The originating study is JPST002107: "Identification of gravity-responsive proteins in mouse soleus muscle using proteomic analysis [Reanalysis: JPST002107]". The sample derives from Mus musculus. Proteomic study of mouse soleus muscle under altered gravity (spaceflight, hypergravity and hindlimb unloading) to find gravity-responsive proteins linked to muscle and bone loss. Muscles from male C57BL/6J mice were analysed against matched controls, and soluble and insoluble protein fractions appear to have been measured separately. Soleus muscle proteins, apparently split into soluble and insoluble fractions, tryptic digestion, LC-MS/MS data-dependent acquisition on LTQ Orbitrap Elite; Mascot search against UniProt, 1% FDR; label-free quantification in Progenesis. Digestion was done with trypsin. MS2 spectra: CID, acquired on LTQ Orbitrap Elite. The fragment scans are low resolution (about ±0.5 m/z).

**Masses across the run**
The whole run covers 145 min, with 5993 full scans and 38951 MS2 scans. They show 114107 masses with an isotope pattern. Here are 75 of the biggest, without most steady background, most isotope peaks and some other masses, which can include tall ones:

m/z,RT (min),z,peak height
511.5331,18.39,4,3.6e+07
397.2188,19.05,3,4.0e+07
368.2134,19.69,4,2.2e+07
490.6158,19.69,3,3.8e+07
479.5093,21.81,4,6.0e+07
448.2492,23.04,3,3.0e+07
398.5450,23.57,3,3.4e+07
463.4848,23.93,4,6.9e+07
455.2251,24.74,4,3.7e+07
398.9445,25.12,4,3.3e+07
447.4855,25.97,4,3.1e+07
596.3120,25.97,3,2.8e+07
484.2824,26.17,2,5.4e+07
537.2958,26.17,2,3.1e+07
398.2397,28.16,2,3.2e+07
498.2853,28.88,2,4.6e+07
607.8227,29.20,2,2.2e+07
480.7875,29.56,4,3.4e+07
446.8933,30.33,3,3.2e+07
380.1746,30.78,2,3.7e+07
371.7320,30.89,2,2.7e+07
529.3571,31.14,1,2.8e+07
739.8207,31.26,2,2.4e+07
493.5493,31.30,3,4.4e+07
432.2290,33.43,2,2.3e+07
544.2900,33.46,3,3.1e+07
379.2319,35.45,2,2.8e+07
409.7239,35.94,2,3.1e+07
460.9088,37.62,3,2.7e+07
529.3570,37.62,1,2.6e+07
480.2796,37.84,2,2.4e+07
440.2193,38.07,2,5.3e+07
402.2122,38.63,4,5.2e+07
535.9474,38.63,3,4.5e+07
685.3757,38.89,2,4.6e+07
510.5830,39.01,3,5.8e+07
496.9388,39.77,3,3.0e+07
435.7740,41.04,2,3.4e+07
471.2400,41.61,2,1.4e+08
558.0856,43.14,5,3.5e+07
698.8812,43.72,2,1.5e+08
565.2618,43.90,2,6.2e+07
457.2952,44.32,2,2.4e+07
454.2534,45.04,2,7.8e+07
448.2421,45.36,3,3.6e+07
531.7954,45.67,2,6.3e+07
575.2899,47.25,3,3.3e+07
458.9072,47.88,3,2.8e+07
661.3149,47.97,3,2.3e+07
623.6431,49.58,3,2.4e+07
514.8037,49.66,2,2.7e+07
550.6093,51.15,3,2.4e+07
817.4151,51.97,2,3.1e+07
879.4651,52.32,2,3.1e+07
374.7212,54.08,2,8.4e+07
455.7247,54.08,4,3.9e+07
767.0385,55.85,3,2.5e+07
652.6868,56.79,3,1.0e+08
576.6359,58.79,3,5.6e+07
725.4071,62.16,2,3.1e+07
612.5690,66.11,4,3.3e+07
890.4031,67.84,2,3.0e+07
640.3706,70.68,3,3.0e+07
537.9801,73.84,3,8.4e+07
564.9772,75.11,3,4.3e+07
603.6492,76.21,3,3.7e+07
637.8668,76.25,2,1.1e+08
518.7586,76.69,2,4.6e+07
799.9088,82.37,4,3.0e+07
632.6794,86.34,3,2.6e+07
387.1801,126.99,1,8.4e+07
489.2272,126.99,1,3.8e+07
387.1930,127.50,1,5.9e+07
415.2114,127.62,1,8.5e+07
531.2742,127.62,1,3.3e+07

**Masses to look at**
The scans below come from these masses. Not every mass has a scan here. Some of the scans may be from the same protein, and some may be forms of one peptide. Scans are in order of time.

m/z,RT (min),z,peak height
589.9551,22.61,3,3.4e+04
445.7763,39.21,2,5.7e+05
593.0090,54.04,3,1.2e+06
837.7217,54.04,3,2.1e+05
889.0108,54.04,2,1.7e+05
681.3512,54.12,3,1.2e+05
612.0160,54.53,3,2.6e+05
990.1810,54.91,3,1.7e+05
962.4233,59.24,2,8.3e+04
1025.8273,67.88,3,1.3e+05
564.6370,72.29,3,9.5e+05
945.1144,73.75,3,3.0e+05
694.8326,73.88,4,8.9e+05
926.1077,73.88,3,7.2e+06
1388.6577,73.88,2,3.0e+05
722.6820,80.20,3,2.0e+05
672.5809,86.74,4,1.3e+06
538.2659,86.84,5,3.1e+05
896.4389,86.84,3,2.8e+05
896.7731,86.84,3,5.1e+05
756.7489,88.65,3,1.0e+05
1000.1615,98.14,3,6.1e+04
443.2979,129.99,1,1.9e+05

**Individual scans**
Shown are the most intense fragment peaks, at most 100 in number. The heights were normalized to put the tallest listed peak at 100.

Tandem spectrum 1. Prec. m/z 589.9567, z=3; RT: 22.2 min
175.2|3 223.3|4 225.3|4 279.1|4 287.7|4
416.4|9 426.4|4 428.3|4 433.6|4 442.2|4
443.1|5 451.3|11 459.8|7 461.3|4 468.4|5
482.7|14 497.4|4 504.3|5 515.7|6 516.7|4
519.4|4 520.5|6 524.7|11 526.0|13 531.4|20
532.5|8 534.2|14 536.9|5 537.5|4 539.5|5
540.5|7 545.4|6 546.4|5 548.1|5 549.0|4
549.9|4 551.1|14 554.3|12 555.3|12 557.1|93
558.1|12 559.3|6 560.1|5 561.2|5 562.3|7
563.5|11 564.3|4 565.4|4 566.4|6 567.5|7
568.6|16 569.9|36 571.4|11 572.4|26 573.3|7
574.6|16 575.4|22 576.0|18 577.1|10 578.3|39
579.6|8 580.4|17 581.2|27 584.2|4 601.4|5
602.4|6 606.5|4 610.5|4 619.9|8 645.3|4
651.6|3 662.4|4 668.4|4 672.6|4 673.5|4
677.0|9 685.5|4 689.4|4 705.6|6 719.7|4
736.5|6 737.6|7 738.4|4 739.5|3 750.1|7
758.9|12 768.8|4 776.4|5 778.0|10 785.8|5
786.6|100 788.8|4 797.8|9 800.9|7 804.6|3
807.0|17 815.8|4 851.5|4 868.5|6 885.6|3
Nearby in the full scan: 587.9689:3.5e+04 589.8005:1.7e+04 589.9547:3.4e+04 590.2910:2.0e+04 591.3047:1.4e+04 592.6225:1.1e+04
Ion assignments:
  175.2 y1
  416.4 y4
  602.4 y6
  689.4 y7
  776.4 y8
  786.6 y16++
  524.7 y16+++
  557.1 y17+++
  677.0 b14++
  797.8 b17++
  531.4 y5 or b11-H2O++
Suggested sequence: VPPEGPKDTASSAN(deam)GPSR, probability 98%

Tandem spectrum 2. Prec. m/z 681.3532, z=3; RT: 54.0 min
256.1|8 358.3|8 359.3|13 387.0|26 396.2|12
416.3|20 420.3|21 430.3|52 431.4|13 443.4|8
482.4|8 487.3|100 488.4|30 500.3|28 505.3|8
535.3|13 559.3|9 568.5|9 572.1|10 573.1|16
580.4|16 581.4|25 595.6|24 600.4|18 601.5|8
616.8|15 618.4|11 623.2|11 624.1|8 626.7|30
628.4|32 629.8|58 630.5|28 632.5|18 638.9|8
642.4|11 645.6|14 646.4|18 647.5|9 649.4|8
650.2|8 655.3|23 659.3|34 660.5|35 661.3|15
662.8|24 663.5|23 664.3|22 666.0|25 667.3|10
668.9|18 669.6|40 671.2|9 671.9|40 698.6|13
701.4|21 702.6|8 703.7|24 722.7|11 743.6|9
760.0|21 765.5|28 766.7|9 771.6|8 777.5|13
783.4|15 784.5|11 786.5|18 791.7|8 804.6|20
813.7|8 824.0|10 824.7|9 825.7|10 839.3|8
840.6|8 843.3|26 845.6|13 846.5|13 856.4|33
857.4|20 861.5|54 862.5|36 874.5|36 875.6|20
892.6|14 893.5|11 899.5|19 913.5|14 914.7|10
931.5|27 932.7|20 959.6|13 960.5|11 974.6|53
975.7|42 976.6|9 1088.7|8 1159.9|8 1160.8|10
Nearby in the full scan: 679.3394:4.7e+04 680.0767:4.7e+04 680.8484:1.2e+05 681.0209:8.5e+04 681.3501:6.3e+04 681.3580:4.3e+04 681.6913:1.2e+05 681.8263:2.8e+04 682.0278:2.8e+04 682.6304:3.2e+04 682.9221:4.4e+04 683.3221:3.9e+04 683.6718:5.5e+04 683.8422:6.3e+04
Ion assignments:
  416.3 y3
  628.4 y5
  581.4 y10++
  629.8 y11++
  760.0 y13++
  824.0 y14++
  892.6 y15++
  783.4 b6
  568.5 b10++
  813.7 b14++
  505.3 b4-H2O
Suggested sequence: EQHKLFPPSADYPDLRK as its M+1 isotope, probability 90%

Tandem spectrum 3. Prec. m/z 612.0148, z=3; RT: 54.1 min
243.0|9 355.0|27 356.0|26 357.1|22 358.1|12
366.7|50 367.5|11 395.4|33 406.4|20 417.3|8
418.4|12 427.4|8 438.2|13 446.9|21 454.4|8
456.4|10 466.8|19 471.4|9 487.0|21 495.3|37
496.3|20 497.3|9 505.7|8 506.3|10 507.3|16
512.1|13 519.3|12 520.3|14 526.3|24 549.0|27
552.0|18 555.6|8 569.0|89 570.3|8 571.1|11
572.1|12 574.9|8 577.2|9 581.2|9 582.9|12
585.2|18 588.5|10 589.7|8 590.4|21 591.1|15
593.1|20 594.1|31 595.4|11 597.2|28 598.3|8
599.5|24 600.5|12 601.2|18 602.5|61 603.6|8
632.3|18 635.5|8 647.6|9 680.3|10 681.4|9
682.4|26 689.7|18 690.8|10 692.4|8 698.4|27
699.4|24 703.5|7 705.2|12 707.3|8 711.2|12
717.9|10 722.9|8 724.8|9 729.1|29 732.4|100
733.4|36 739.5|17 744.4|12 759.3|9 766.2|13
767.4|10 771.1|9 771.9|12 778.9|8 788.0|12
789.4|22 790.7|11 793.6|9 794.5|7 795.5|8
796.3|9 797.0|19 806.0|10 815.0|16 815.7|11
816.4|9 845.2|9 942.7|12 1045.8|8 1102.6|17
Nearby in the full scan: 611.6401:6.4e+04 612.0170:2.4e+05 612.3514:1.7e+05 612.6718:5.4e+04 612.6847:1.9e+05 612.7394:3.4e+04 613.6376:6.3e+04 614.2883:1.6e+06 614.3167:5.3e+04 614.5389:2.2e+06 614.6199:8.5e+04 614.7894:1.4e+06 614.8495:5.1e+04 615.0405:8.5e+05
Ion assignments: none made
Suggested sequence: no reliable match

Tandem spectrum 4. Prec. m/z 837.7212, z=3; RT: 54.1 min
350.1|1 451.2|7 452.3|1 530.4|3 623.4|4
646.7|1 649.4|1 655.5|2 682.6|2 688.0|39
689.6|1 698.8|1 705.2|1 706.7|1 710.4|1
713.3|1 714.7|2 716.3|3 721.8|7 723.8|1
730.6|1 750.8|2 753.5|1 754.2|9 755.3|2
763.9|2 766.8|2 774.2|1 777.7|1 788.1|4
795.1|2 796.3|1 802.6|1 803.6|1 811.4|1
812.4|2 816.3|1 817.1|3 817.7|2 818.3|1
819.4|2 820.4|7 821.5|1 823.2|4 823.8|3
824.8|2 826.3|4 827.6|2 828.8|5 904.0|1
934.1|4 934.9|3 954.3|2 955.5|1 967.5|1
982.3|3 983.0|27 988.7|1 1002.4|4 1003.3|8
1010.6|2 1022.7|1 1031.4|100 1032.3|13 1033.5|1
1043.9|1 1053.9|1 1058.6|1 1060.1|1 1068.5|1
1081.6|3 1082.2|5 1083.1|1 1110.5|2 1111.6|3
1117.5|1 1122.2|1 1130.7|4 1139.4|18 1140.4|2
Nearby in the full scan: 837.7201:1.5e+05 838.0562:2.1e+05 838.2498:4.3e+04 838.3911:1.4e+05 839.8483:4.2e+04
Ion assignments:
  934.1 y15++
  1031.4 y17++
  688.0 y17+++
  1081.6 y18++
  451.2 b4
  1139.4 b19++ or y19++
  452.3 b4 isotope
Suggested sequence: SFDTPPPPMDEK(cam)HNYYTSISK, probability 30%; else SFDTPPPPMDEKH(cam)NYYTSISK, probability 20%

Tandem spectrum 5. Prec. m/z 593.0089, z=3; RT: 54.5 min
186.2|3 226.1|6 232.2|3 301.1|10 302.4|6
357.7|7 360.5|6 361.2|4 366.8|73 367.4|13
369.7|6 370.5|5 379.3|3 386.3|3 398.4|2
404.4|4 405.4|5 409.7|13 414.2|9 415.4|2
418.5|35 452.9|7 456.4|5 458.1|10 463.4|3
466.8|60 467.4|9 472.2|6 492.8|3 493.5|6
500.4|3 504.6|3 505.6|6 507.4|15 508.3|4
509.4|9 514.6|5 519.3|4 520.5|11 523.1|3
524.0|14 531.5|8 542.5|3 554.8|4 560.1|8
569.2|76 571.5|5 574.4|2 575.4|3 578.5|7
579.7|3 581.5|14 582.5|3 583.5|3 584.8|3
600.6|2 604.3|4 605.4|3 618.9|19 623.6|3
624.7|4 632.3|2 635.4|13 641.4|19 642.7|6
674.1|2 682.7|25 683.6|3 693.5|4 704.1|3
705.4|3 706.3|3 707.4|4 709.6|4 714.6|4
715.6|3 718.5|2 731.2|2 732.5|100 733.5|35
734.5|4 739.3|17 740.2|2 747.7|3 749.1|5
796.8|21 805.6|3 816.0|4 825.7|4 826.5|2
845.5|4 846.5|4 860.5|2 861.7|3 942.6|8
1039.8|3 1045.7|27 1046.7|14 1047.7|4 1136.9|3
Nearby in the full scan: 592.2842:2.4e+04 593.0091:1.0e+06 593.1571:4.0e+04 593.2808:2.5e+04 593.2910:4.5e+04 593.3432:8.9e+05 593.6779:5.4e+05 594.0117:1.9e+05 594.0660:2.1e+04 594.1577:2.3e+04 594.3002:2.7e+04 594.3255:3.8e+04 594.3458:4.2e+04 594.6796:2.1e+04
Ion assignments:
  507.4 y4
  635.4 y5
  732.5 y6
  366.8 y6++
  845.5 y7
  942.6 y8
  520.5 y9++
  569.2 y10++
  618.9 y11++
  682.7 y12++
  739.3 y13++
  796.8 y14++
  860.5 y15++
  301.1 b3
  414.2 b4
  641.4 b6
  418.5 b8++
  466.8 b9++
  1045.7 b10
  816.0 b15++
  458.1 b9-H2O++
  409.7 b8-H2O++ or b8-NH3++
  415.4 b4 isotope
  508.3 y4 isotope
  733.5 y6 isotope
  1046.7 b10 isotope
Suggested sequence: GQDIKVPPPLPQFGRK, probability 99%

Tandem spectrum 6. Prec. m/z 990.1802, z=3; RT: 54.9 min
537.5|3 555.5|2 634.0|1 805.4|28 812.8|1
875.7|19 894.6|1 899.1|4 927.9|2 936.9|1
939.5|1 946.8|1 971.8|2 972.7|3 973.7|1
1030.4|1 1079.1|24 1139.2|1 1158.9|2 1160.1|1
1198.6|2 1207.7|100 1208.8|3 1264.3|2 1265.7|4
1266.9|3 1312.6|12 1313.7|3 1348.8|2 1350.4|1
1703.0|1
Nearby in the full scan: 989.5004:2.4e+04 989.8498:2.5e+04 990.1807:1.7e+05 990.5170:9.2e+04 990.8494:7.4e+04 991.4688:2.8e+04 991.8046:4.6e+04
Ion assignments:
  1079.1 y22++
  1207.7 y24++
  805.4 y24+++
  1264.3 y25++
  1312.6 y26++
  875.7 y26+++
  555.5 b6
  1703.0 b18
  537.5 b6-H2O
Suggested sequence: VSSAPIPC(cam)PSPSPAPSAVPSPPKN(deam)VAAEQK, probability 60%; else VSSAPIPC(cam)PSPSPAPSAVPSPPKNVAAEQ(deam)K, probability 20%

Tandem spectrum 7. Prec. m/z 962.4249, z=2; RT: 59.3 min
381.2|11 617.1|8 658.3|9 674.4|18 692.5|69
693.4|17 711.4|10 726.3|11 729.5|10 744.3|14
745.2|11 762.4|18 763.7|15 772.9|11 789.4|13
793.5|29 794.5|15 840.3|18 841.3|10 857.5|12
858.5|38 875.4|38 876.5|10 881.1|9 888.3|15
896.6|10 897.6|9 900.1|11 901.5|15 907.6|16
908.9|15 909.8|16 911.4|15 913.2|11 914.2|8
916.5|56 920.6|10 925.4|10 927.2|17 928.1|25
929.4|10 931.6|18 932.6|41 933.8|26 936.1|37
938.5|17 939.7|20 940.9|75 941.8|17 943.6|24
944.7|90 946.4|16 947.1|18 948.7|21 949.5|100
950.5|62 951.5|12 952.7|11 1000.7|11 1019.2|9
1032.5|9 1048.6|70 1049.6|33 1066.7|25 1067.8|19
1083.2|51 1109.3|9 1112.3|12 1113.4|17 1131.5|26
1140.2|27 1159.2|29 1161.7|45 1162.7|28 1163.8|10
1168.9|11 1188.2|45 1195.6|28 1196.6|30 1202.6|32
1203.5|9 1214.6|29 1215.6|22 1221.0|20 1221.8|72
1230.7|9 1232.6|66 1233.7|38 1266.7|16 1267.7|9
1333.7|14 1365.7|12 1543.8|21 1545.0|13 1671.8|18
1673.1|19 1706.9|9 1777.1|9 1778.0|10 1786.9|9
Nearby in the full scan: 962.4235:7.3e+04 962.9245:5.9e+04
Ion assignments:
  381.2 y3
  692.5 y6
  793.5 y7
  1066.7 y9
  1195.6 y10
  1266.7 y11
  1671.8 y14
  1786.9 y15
  658.3 b5
  858.5 b7
  1131.5 b9
  1232.6 b10
  1543.8 b13
  711.4 b6-H2O
  840.3 b7-H2O
  1113.4 b9-H2O
  1214.6 b10-H2O
  693.4 y6 isotope
  794.5 y7 isotope
  1067.8 y9 isotope
  1215.6 b10-H2O isotope
  1233.7 b10 isotope
  1267.7 y11 isotope
Suggested sequence: HN(deam)NC(cam)MAEC(cam)LTPTIYAK, probability 65%; else HNN(deam)C(cam)MAEC(cam)LTPTIYAK, probability 35%

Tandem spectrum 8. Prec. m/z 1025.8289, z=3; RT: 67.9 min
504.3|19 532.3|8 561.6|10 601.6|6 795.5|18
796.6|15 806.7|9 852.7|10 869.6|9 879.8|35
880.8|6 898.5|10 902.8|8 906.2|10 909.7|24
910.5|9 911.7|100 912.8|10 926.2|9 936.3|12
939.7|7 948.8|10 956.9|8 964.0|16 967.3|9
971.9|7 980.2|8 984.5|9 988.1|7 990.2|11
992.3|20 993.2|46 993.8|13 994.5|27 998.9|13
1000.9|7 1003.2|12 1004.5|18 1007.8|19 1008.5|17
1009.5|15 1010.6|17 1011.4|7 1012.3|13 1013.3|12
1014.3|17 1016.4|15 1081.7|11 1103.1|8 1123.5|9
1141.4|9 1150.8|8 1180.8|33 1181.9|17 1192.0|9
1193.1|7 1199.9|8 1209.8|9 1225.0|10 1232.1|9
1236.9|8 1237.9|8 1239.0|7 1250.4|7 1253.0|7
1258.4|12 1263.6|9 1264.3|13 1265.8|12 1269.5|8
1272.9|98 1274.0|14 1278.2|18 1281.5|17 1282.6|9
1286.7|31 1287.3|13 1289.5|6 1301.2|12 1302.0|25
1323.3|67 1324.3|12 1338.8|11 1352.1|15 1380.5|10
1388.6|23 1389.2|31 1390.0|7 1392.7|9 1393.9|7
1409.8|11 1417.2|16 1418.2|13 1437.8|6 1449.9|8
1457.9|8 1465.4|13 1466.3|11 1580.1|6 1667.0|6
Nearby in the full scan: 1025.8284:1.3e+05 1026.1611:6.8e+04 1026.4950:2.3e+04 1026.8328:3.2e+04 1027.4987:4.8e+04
Ion assignments:
  504.3 y4
  795.5 y7
  909.7 y8
  1123.5 y10
  1409.8 y13
  906.2 y16++
  1272.9 y23++
  1323.3 y24++
  1388.6 y25++
  988.1 y26+++
  532.3 b4
  936.3 b8
  1150.8 b10
  1265.8 b11
  1667.0 b14
  948.8 b16++
  1141.4 b20++
  1286.7 b23++
  1465.4 b26++
  1180.8 y11 or y21++
  910.5 y8 isotope
Suggested sequence: NK(cam)MTPSGYTLDQC(cam)IQTGVDNPGHPFIK, probability 30%; else (cam)-NKMTPSGYTLDQC(cam)IQTGVDNPGHPFIK, probability 20%; else NKM(cam)TPSGYTLDQC(cam)IQTGVDNPGHPFIK, probability 15%

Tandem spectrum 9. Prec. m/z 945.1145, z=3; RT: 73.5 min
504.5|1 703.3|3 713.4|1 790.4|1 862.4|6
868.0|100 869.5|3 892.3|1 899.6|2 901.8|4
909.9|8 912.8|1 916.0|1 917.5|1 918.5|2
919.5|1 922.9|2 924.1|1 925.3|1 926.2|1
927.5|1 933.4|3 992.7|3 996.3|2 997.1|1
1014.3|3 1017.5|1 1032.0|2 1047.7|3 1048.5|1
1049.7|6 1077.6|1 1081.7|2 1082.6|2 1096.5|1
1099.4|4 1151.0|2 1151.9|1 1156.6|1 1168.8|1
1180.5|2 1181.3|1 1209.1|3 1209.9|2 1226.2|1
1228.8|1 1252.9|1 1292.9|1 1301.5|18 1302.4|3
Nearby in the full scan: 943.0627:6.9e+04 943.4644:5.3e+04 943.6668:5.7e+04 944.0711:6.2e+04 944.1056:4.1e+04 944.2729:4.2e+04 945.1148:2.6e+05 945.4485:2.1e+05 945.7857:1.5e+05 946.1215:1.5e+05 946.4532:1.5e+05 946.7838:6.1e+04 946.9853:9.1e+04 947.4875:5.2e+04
Ion assignments:
  909.9 y8
  1081.7 y9
  1099.4 y19++
  1209.1 y21++
  1301.5 y23++
  901.8 y24+++
  868.0 y23+++ or b16-H2O++
  1082.6 y9 isotope
Suggested sequence: MTPSGYTLDQC(cam)IQTGVD(cam)NPGHPFIK, probability 20%; else MTPSGYTLDQC(cam)IQTGVDNPGH(cam)PFIK, probability 15%

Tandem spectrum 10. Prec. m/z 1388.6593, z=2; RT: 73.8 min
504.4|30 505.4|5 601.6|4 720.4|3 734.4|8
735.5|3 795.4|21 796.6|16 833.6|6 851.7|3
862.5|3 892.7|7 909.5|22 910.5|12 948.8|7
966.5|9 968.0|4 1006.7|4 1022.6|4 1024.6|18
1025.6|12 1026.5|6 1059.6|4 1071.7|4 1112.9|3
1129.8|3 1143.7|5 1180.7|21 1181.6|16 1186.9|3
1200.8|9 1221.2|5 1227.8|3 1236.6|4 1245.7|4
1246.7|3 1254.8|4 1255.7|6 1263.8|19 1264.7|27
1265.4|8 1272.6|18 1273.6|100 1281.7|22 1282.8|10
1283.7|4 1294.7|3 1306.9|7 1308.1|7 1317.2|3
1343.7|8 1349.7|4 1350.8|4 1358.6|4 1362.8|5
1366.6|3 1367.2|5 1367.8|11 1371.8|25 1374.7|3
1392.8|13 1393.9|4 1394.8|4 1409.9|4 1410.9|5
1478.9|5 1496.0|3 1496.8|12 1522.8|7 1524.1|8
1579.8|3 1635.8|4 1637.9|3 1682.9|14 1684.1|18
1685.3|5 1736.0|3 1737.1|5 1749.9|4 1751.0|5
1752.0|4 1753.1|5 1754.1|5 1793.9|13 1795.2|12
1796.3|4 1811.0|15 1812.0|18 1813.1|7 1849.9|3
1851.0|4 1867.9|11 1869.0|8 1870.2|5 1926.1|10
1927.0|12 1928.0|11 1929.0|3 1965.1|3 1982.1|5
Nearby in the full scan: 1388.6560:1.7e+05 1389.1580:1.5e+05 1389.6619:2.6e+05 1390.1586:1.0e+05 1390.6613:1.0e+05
Ion assignments:
  504.4 y4
  795.4 y7
  909.5 y8
  1024.6 y9
  1180.7 y11
  1281.7 y12
  1522.8 y14
  1682.9 y15
  1811.0 y16
  1926.1 y17
  1272.6 y23++
  966.5 b9
  1367.8 b12
  1867.9 b17
  1982.1 b18
  1264.7 y12-NH3
  1392.8 y13-NH3
  1793.9 y16-NH3
  720.4 b7-H2O
  1236.6 b11-H2O
  1349.7 b12-H2O
  1579.8 b14-NH3
  1635.8 b15-H2O
  1849.9 b17-H2O
  1263.8 y23-H2O++ or y12-H2O
  505.4 y4 isotope
  910.5 y8 isotope
  1025.6 y9 isotope
  1181.6 y11 isotope
  1282.8 y12 isotope
  1350.8 b12-H2O isotope
  1393.9 y13-NH3 isotope
  1812.0 y16 isotope
  1869.0 b17 isotope
  1927.0 y17 isotope
Suggested sequence: MTPSGYTLDQC(cam)IQTGVDNPGHPFIK, probability 99%

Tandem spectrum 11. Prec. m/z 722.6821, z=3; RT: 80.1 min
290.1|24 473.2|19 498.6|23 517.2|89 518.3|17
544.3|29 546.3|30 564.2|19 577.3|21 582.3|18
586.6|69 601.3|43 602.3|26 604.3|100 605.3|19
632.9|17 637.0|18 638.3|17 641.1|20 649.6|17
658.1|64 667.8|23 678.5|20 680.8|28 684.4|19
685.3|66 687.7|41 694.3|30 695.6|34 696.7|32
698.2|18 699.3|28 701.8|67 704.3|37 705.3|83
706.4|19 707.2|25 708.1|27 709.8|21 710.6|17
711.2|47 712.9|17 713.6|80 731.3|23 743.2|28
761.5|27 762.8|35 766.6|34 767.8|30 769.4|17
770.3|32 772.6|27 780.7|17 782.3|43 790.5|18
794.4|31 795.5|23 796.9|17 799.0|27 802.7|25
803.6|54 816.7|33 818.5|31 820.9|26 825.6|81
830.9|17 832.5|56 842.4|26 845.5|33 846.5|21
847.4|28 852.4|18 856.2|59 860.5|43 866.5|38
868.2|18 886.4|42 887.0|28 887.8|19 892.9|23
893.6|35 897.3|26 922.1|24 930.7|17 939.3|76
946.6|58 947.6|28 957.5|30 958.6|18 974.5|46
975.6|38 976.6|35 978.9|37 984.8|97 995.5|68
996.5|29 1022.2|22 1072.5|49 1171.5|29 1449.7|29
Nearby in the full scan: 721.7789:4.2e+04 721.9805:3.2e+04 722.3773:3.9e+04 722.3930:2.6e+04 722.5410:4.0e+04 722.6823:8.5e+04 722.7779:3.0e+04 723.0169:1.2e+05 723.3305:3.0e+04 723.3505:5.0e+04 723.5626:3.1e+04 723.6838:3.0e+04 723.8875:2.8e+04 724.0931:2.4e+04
Ion assignments:
  290.1 y2
  517.2 y4
  604.3 y5
  832.5 y7
  995.5 y8
  641.1 y11++
  761.5 y14++
  544.3 b6
  886.4 b10
  957.5 b11
  1072.5 b12
  1171.5 b13
  586.6 b13++
  667.8 b14++
  1449.7 b15
  782.3 b16++
  825.6 b17++
  939.3 b19++
  769.4 b9-H2O
  577.3 b13-H2O++
  518.3 y4 isotope
  958.6 b11 isotope
Suggested sequence: (cam)-GTGGVDTAAVADVYDISNIDR, probability 65%; else GTGGVD(cam)TAAVADVYDISNIDR, probability 10%

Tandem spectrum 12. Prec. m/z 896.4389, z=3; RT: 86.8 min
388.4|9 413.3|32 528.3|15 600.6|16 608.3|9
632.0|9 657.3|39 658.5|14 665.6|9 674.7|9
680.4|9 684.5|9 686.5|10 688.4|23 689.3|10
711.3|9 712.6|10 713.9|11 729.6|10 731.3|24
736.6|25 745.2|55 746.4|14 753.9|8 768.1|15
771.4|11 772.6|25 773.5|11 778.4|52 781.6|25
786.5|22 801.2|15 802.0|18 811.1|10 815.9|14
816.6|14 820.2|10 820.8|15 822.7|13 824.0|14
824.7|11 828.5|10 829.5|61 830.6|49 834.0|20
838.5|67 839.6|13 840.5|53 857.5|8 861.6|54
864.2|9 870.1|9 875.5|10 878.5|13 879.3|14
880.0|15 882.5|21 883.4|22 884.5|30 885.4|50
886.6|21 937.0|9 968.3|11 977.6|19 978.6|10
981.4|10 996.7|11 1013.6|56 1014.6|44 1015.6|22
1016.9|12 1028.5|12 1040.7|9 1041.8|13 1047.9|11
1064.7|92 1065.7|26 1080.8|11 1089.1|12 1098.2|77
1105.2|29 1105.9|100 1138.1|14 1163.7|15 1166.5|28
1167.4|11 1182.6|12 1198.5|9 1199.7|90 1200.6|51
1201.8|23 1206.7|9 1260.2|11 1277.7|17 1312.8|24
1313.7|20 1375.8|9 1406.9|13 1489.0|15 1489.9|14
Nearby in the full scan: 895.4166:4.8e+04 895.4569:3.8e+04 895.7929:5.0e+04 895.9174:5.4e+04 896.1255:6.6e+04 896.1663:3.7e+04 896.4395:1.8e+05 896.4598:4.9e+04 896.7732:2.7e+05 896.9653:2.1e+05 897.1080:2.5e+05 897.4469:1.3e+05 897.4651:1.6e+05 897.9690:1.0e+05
Ion assignments:
  413.3 y3
  528.3 y4
  657.3 y5
  786.5 y6
  1013.6 y8
  1199.7 y9
  1312.8 y10
  1040.7 y16++
  608.3 b5
  771.4 b6
  632.0 b10++
  1375.8 b11
  688.4 b11++
  745.2 b12++
  1080.8 b17++
  1138.1 b18++
  1206.7 b19++
  883.4 y7-NH3
  1182.6 y9-NH3
  1200.6 y9 isotope
  1313.7 y10 isotope
Suggested sequence: GIWHNYDKTFLIWINEEDHTR, probability 99%

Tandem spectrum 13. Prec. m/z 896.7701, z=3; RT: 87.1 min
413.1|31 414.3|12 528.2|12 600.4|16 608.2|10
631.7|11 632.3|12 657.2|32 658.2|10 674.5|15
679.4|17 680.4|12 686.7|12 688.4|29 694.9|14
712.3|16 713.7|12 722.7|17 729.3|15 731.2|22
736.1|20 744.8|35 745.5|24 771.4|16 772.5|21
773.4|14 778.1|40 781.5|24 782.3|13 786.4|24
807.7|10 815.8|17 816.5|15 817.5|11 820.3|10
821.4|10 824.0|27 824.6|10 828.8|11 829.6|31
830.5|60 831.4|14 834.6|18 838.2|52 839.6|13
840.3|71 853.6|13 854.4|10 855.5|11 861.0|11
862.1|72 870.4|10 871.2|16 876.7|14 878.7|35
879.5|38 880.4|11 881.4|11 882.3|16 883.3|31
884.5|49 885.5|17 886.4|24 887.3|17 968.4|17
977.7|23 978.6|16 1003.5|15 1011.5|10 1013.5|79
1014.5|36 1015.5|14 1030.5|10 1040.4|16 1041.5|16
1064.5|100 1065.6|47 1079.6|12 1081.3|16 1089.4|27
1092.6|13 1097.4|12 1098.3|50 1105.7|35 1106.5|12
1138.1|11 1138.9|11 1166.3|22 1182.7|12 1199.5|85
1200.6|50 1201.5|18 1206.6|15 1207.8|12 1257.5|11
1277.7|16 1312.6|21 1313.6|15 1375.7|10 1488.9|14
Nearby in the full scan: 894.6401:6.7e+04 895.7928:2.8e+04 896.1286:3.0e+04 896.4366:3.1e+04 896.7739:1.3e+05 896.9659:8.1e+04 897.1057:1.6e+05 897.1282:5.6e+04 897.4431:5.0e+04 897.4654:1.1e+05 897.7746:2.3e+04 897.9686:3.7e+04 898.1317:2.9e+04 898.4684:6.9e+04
Ion assignments:
  413.1 y3
  528.2 y4
  1013.5 y8
  1199.5 y9
  600.4 y9++
  1312.6 y10
  1040.4 y16++
  1166.3 y18++
  608.2 b5
  771.4 b6
  886.4 b7
  632.3 b10++
  1375.7 b11
  688.4 b11++
  744.8 b12++
  838.2 b13++
  1138.1 b18++
  1206.6 b19++
  882.3 y7-H2O
  883.3 y7-NH3
  679.4 b11-H2O++
  657.2 y5 or y10++
  778.1 y18+++ or y12-H2O++
  414.3 y3 isotope
  887.3 b7 isotope
  1200.6 y9 isotope
  1313.6 y10 isotope
Suggested sequence: GIWHNYDKTFLIWINEEDHTR as its M+1 isotope, probability 90%

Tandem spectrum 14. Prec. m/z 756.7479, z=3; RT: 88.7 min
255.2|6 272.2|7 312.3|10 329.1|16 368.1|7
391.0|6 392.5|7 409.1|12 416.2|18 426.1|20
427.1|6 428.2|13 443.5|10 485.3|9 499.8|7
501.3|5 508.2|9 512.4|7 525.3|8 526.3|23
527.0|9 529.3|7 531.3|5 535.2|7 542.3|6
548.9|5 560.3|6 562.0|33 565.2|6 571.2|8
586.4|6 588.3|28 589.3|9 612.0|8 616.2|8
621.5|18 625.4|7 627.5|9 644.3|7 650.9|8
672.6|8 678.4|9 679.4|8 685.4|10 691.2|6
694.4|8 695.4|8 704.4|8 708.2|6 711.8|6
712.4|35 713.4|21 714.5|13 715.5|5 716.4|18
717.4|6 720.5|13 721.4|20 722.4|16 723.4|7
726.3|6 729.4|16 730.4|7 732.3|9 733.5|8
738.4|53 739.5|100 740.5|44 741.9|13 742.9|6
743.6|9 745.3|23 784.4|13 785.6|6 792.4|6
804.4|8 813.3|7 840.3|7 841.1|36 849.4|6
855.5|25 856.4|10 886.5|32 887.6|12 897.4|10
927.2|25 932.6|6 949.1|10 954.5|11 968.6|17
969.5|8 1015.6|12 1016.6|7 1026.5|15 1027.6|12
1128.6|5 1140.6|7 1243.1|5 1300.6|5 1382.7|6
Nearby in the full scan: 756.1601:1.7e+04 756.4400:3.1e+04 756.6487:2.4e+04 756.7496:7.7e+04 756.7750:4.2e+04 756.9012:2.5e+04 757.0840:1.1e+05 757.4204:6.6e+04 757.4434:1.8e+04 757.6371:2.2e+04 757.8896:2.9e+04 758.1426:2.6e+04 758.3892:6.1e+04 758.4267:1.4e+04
Ion assignments:
  416.2 y4
  531.3 y5
  588.3 y6
  716.4 y7
  886.5 y9
  1015.6 y10
  508.2 y10++
  1128.6 y11
  1300.6 y13
  650.9 y13++
  792.4 y16++
  849.4 y17++
  685.4 b5
  784.4 b6
  855.5 b7
  428.2 b7++
  968.6 b8
  1140.6 b10
  627.5 b11++
  1382.7 b12
  720.5 b13++
  841.1 b15++
  927.2 b17++
  562.0 b10-H2O++
  589.3 y6 isotope
  717.4 y7 isotope
  856.4 b7 isotope
  887.6 y9 isotope
  969.5 b8 isotope
  1016.6 y10 isotope
Suggested sequence: (cam)-REVENVAITALEGLKGDLAGR, probability 45%; else REVE(cam)NVAITALEGLKGDLAGR, probability 20%; else RE(cam)VENVAITALEGLKGDLAGR, probability 10%

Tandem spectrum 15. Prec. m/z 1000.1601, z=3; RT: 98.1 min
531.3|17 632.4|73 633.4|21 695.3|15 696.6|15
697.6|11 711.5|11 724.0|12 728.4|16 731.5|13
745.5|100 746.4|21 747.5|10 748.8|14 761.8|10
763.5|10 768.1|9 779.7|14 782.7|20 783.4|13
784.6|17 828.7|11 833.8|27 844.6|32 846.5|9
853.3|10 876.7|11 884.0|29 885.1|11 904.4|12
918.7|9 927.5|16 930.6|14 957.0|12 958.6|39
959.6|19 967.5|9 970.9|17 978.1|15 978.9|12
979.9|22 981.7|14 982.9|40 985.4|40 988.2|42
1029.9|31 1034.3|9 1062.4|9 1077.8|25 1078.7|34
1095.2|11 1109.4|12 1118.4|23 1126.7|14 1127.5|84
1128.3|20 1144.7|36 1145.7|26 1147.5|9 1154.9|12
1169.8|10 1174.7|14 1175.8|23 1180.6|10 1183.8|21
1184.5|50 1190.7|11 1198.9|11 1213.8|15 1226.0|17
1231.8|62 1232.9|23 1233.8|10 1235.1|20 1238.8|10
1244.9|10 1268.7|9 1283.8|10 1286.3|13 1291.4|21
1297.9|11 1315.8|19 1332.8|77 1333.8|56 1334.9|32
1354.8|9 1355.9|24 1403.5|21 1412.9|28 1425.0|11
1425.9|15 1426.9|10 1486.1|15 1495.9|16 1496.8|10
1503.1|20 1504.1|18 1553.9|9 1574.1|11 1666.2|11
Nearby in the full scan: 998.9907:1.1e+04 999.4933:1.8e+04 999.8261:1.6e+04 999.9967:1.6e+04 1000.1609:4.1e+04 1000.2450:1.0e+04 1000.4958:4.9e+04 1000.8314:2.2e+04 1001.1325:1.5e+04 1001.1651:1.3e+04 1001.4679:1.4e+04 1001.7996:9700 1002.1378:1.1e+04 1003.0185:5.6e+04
Ion assignments:
  531.3 y4
  632.4 y5
  745.5 y6
  844.6 y7
  958.6 y8
  1144.7 y10
  1231.8 y11
  1332.8 y12
  1078.7 b9
  833.8 b15++
  884.0 b16++
  927.5 b17++
  985.4 b18++
  1077.8 b20++
  1127.5 b21++
  1291.4 b24++
  1355.9 b25++
  1126.7 y10-H2O
  1315.8 y12-NH3
  918.7 b17-H2O++
  1403.5 b26-H2O++
  1174.7 b22-H2O++ or y22-H2O++
  1183.8 y22++ or b22++
  633.4 y5 isotope
  746.4 y6 isotope
  959.6 y8 isotope
  1145.7 y10 isotope
  1232.9 y11 isotope
  1333.8 y12 isotope
Suggested sequence: IYKLNEDMAC(cam)SVAGITSDANVLTNELR as its M+1 isotope, probability 40%; else IYKLN(deam)EDMAC(cam)SVAGITSDANVLTNELR, probability 35%

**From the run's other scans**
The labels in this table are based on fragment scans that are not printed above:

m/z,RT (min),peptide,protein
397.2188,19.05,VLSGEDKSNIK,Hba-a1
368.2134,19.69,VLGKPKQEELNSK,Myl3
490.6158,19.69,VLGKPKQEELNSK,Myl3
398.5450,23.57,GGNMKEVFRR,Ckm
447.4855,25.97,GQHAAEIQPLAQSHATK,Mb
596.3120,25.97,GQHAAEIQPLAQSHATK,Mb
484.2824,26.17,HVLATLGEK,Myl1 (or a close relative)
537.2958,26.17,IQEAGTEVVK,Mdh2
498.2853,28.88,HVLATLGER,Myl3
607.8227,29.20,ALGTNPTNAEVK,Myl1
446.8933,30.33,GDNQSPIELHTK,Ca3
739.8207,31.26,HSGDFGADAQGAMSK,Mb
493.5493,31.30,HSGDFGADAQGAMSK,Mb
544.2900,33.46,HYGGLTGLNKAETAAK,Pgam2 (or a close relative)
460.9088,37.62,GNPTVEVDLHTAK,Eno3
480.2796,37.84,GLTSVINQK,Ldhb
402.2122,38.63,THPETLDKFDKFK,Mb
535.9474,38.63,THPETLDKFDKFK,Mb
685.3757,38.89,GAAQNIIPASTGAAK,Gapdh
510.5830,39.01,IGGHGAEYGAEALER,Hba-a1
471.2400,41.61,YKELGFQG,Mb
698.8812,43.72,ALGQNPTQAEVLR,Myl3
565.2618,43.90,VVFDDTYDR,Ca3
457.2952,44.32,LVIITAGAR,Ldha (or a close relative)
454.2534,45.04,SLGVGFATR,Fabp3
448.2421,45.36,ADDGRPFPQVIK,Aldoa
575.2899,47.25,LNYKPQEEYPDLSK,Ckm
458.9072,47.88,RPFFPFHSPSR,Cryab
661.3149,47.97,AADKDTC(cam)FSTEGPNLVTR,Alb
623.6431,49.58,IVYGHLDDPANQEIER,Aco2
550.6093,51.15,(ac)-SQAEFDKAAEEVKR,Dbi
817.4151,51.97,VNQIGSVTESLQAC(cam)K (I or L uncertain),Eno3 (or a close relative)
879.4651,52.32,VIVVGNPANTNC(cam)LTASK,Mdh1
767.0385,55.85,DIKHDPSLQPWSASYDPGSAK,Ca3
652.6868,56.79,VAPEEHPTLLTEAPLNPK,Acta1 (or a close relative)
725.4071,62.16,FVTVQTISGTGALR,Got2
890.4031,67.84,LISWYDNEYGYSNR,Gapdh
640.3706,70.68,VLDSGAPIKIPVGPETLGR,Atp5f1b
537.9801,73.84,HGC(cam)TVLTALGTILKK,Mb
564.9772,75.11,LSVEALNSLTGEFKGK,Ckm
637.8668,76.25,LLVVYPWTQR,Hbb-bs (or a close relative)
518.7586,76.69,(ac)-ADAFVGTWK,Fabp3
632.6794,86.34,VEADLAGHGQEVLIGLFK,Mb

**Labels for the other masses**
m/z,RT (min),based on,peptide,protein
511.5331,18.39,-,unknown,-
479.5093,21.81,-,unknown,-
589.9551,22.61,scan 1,VPPEGPKDTASSAN(deam)GPSR,Bag3
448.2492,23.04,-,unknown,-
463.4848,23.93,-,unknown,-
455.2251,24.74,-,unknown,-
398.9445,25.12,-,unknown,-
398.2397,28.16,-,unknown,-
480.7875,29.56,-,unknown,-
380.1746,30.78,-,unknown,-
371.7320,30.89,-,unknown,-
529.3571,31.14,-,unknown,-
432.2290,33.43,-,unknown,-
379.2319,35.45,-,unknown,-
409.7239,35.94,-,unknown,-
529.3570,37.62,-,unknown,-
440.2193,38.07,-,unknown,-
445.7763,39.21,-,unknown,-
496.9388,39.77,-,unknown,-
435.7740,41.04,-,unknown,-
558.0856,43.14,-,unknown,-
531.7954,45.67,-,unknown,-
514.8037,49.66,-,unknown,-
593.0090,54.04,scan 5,GQDIKVPPPLPQFGRK,Ckmt2
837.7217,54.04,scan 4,SFDTPPPPMDEK(cam)HNYYTSISK (only a guess),"Pgam2, if the peptide is right"
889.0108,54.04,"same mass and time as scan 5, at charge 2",GQDIKVPPPLPQFGRK,Ckmt2
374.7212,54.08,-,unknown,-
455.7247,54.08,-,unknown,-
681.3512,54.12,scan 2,EQHKLFPPSADYPDLRK as its M+1 isotope,Ckmt2
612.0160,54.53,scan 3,unknown,-
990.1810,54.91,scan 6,VSSAPIPC(cam)PSPSPAPSAVPSPPKN(deam)VAAEQK (site uncertain),Bag3
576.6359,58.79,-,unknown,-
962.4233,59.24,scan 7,HN(deam)NC(cam)MAEC(cam)LTPTIYAK (site uncertain),Ckmt2
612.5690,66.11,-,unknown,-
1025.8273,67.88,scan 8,NK(cam)MTPSGYTLDQC(cam)IQTGVDNPGHPFIK (only a guess),"Ckmt2, if the peptide is right"
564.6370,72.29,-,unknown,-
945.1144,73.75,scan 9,MTPSGYTLDQC(cam)IQTGVD(cam)NPGHPFIK (only a guess),"Ckmt2, if the peptide is right"
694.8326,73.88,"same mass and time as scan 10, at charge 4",MTPSGYTLDQC(cam)IQTGVDNPGHPFIK,Ckmt2
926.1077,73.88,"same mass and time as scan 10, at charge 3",MTPSGYTLDQC(cam)IQTGVDNPGHPFIK,Ckmt2
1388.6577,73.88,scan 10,MTPSGYTLDQC(cam)IQTGVDNPGHPFIK,Ckmt2
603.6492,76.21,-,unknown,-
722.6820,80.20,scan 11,(cam)-GTGGVDTAAVADVYDISNIDR (uncertain),"Ckmt2, if the peptide is right"
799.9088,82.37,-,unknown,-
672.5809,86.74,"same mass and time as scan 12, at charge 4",GIWHNYDKTFLIWINEEDHTR,Ckmt2
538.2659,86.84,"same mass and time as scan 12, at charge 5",GIWHNYDKTFLIWINEEDHTR,Ckmt2
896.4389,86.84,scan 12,GIWHNYDKTFLIWINEEDHTR,Ckmt2
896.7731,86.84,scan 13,GIWHNYDKTFLIWINEEDHTR as its M+1 isotope,Ckmt2
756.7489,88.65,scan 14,(cam)-REVENVAITALEGLKGDLAGR (only a guess),"Ckmt2, if the peptide is right"
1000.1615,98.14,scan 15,IYKLNEDMAC(cam)SVAGITSDANVLTNELR as its M+1 isotope (only a guess),"Psma4, if the peptide is right"
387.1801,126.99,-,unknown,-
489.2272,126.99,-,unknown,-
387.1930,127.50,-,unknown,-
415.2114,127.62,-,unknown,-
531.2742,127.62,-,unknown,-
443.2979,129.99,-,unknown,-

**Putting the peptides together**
- Scans 1 and 6: 2 peptides of BAG family molecular chaperone regulator 3 (Bag3, Q9JLV1). These scans cover residues 56-73 and 371-400 of its 577 residues.
- Scans 2, 5, 7, 10, 12 and 13: 5 peptides of Creatine kinase S-type, mitochondrial (Ckmt2, Q6P8J7). These scans cover residues 43-75, 80-104, 250-270 and 404-419 of its 419 residues. Scans 8, 9, 11 and 14 may belong here too.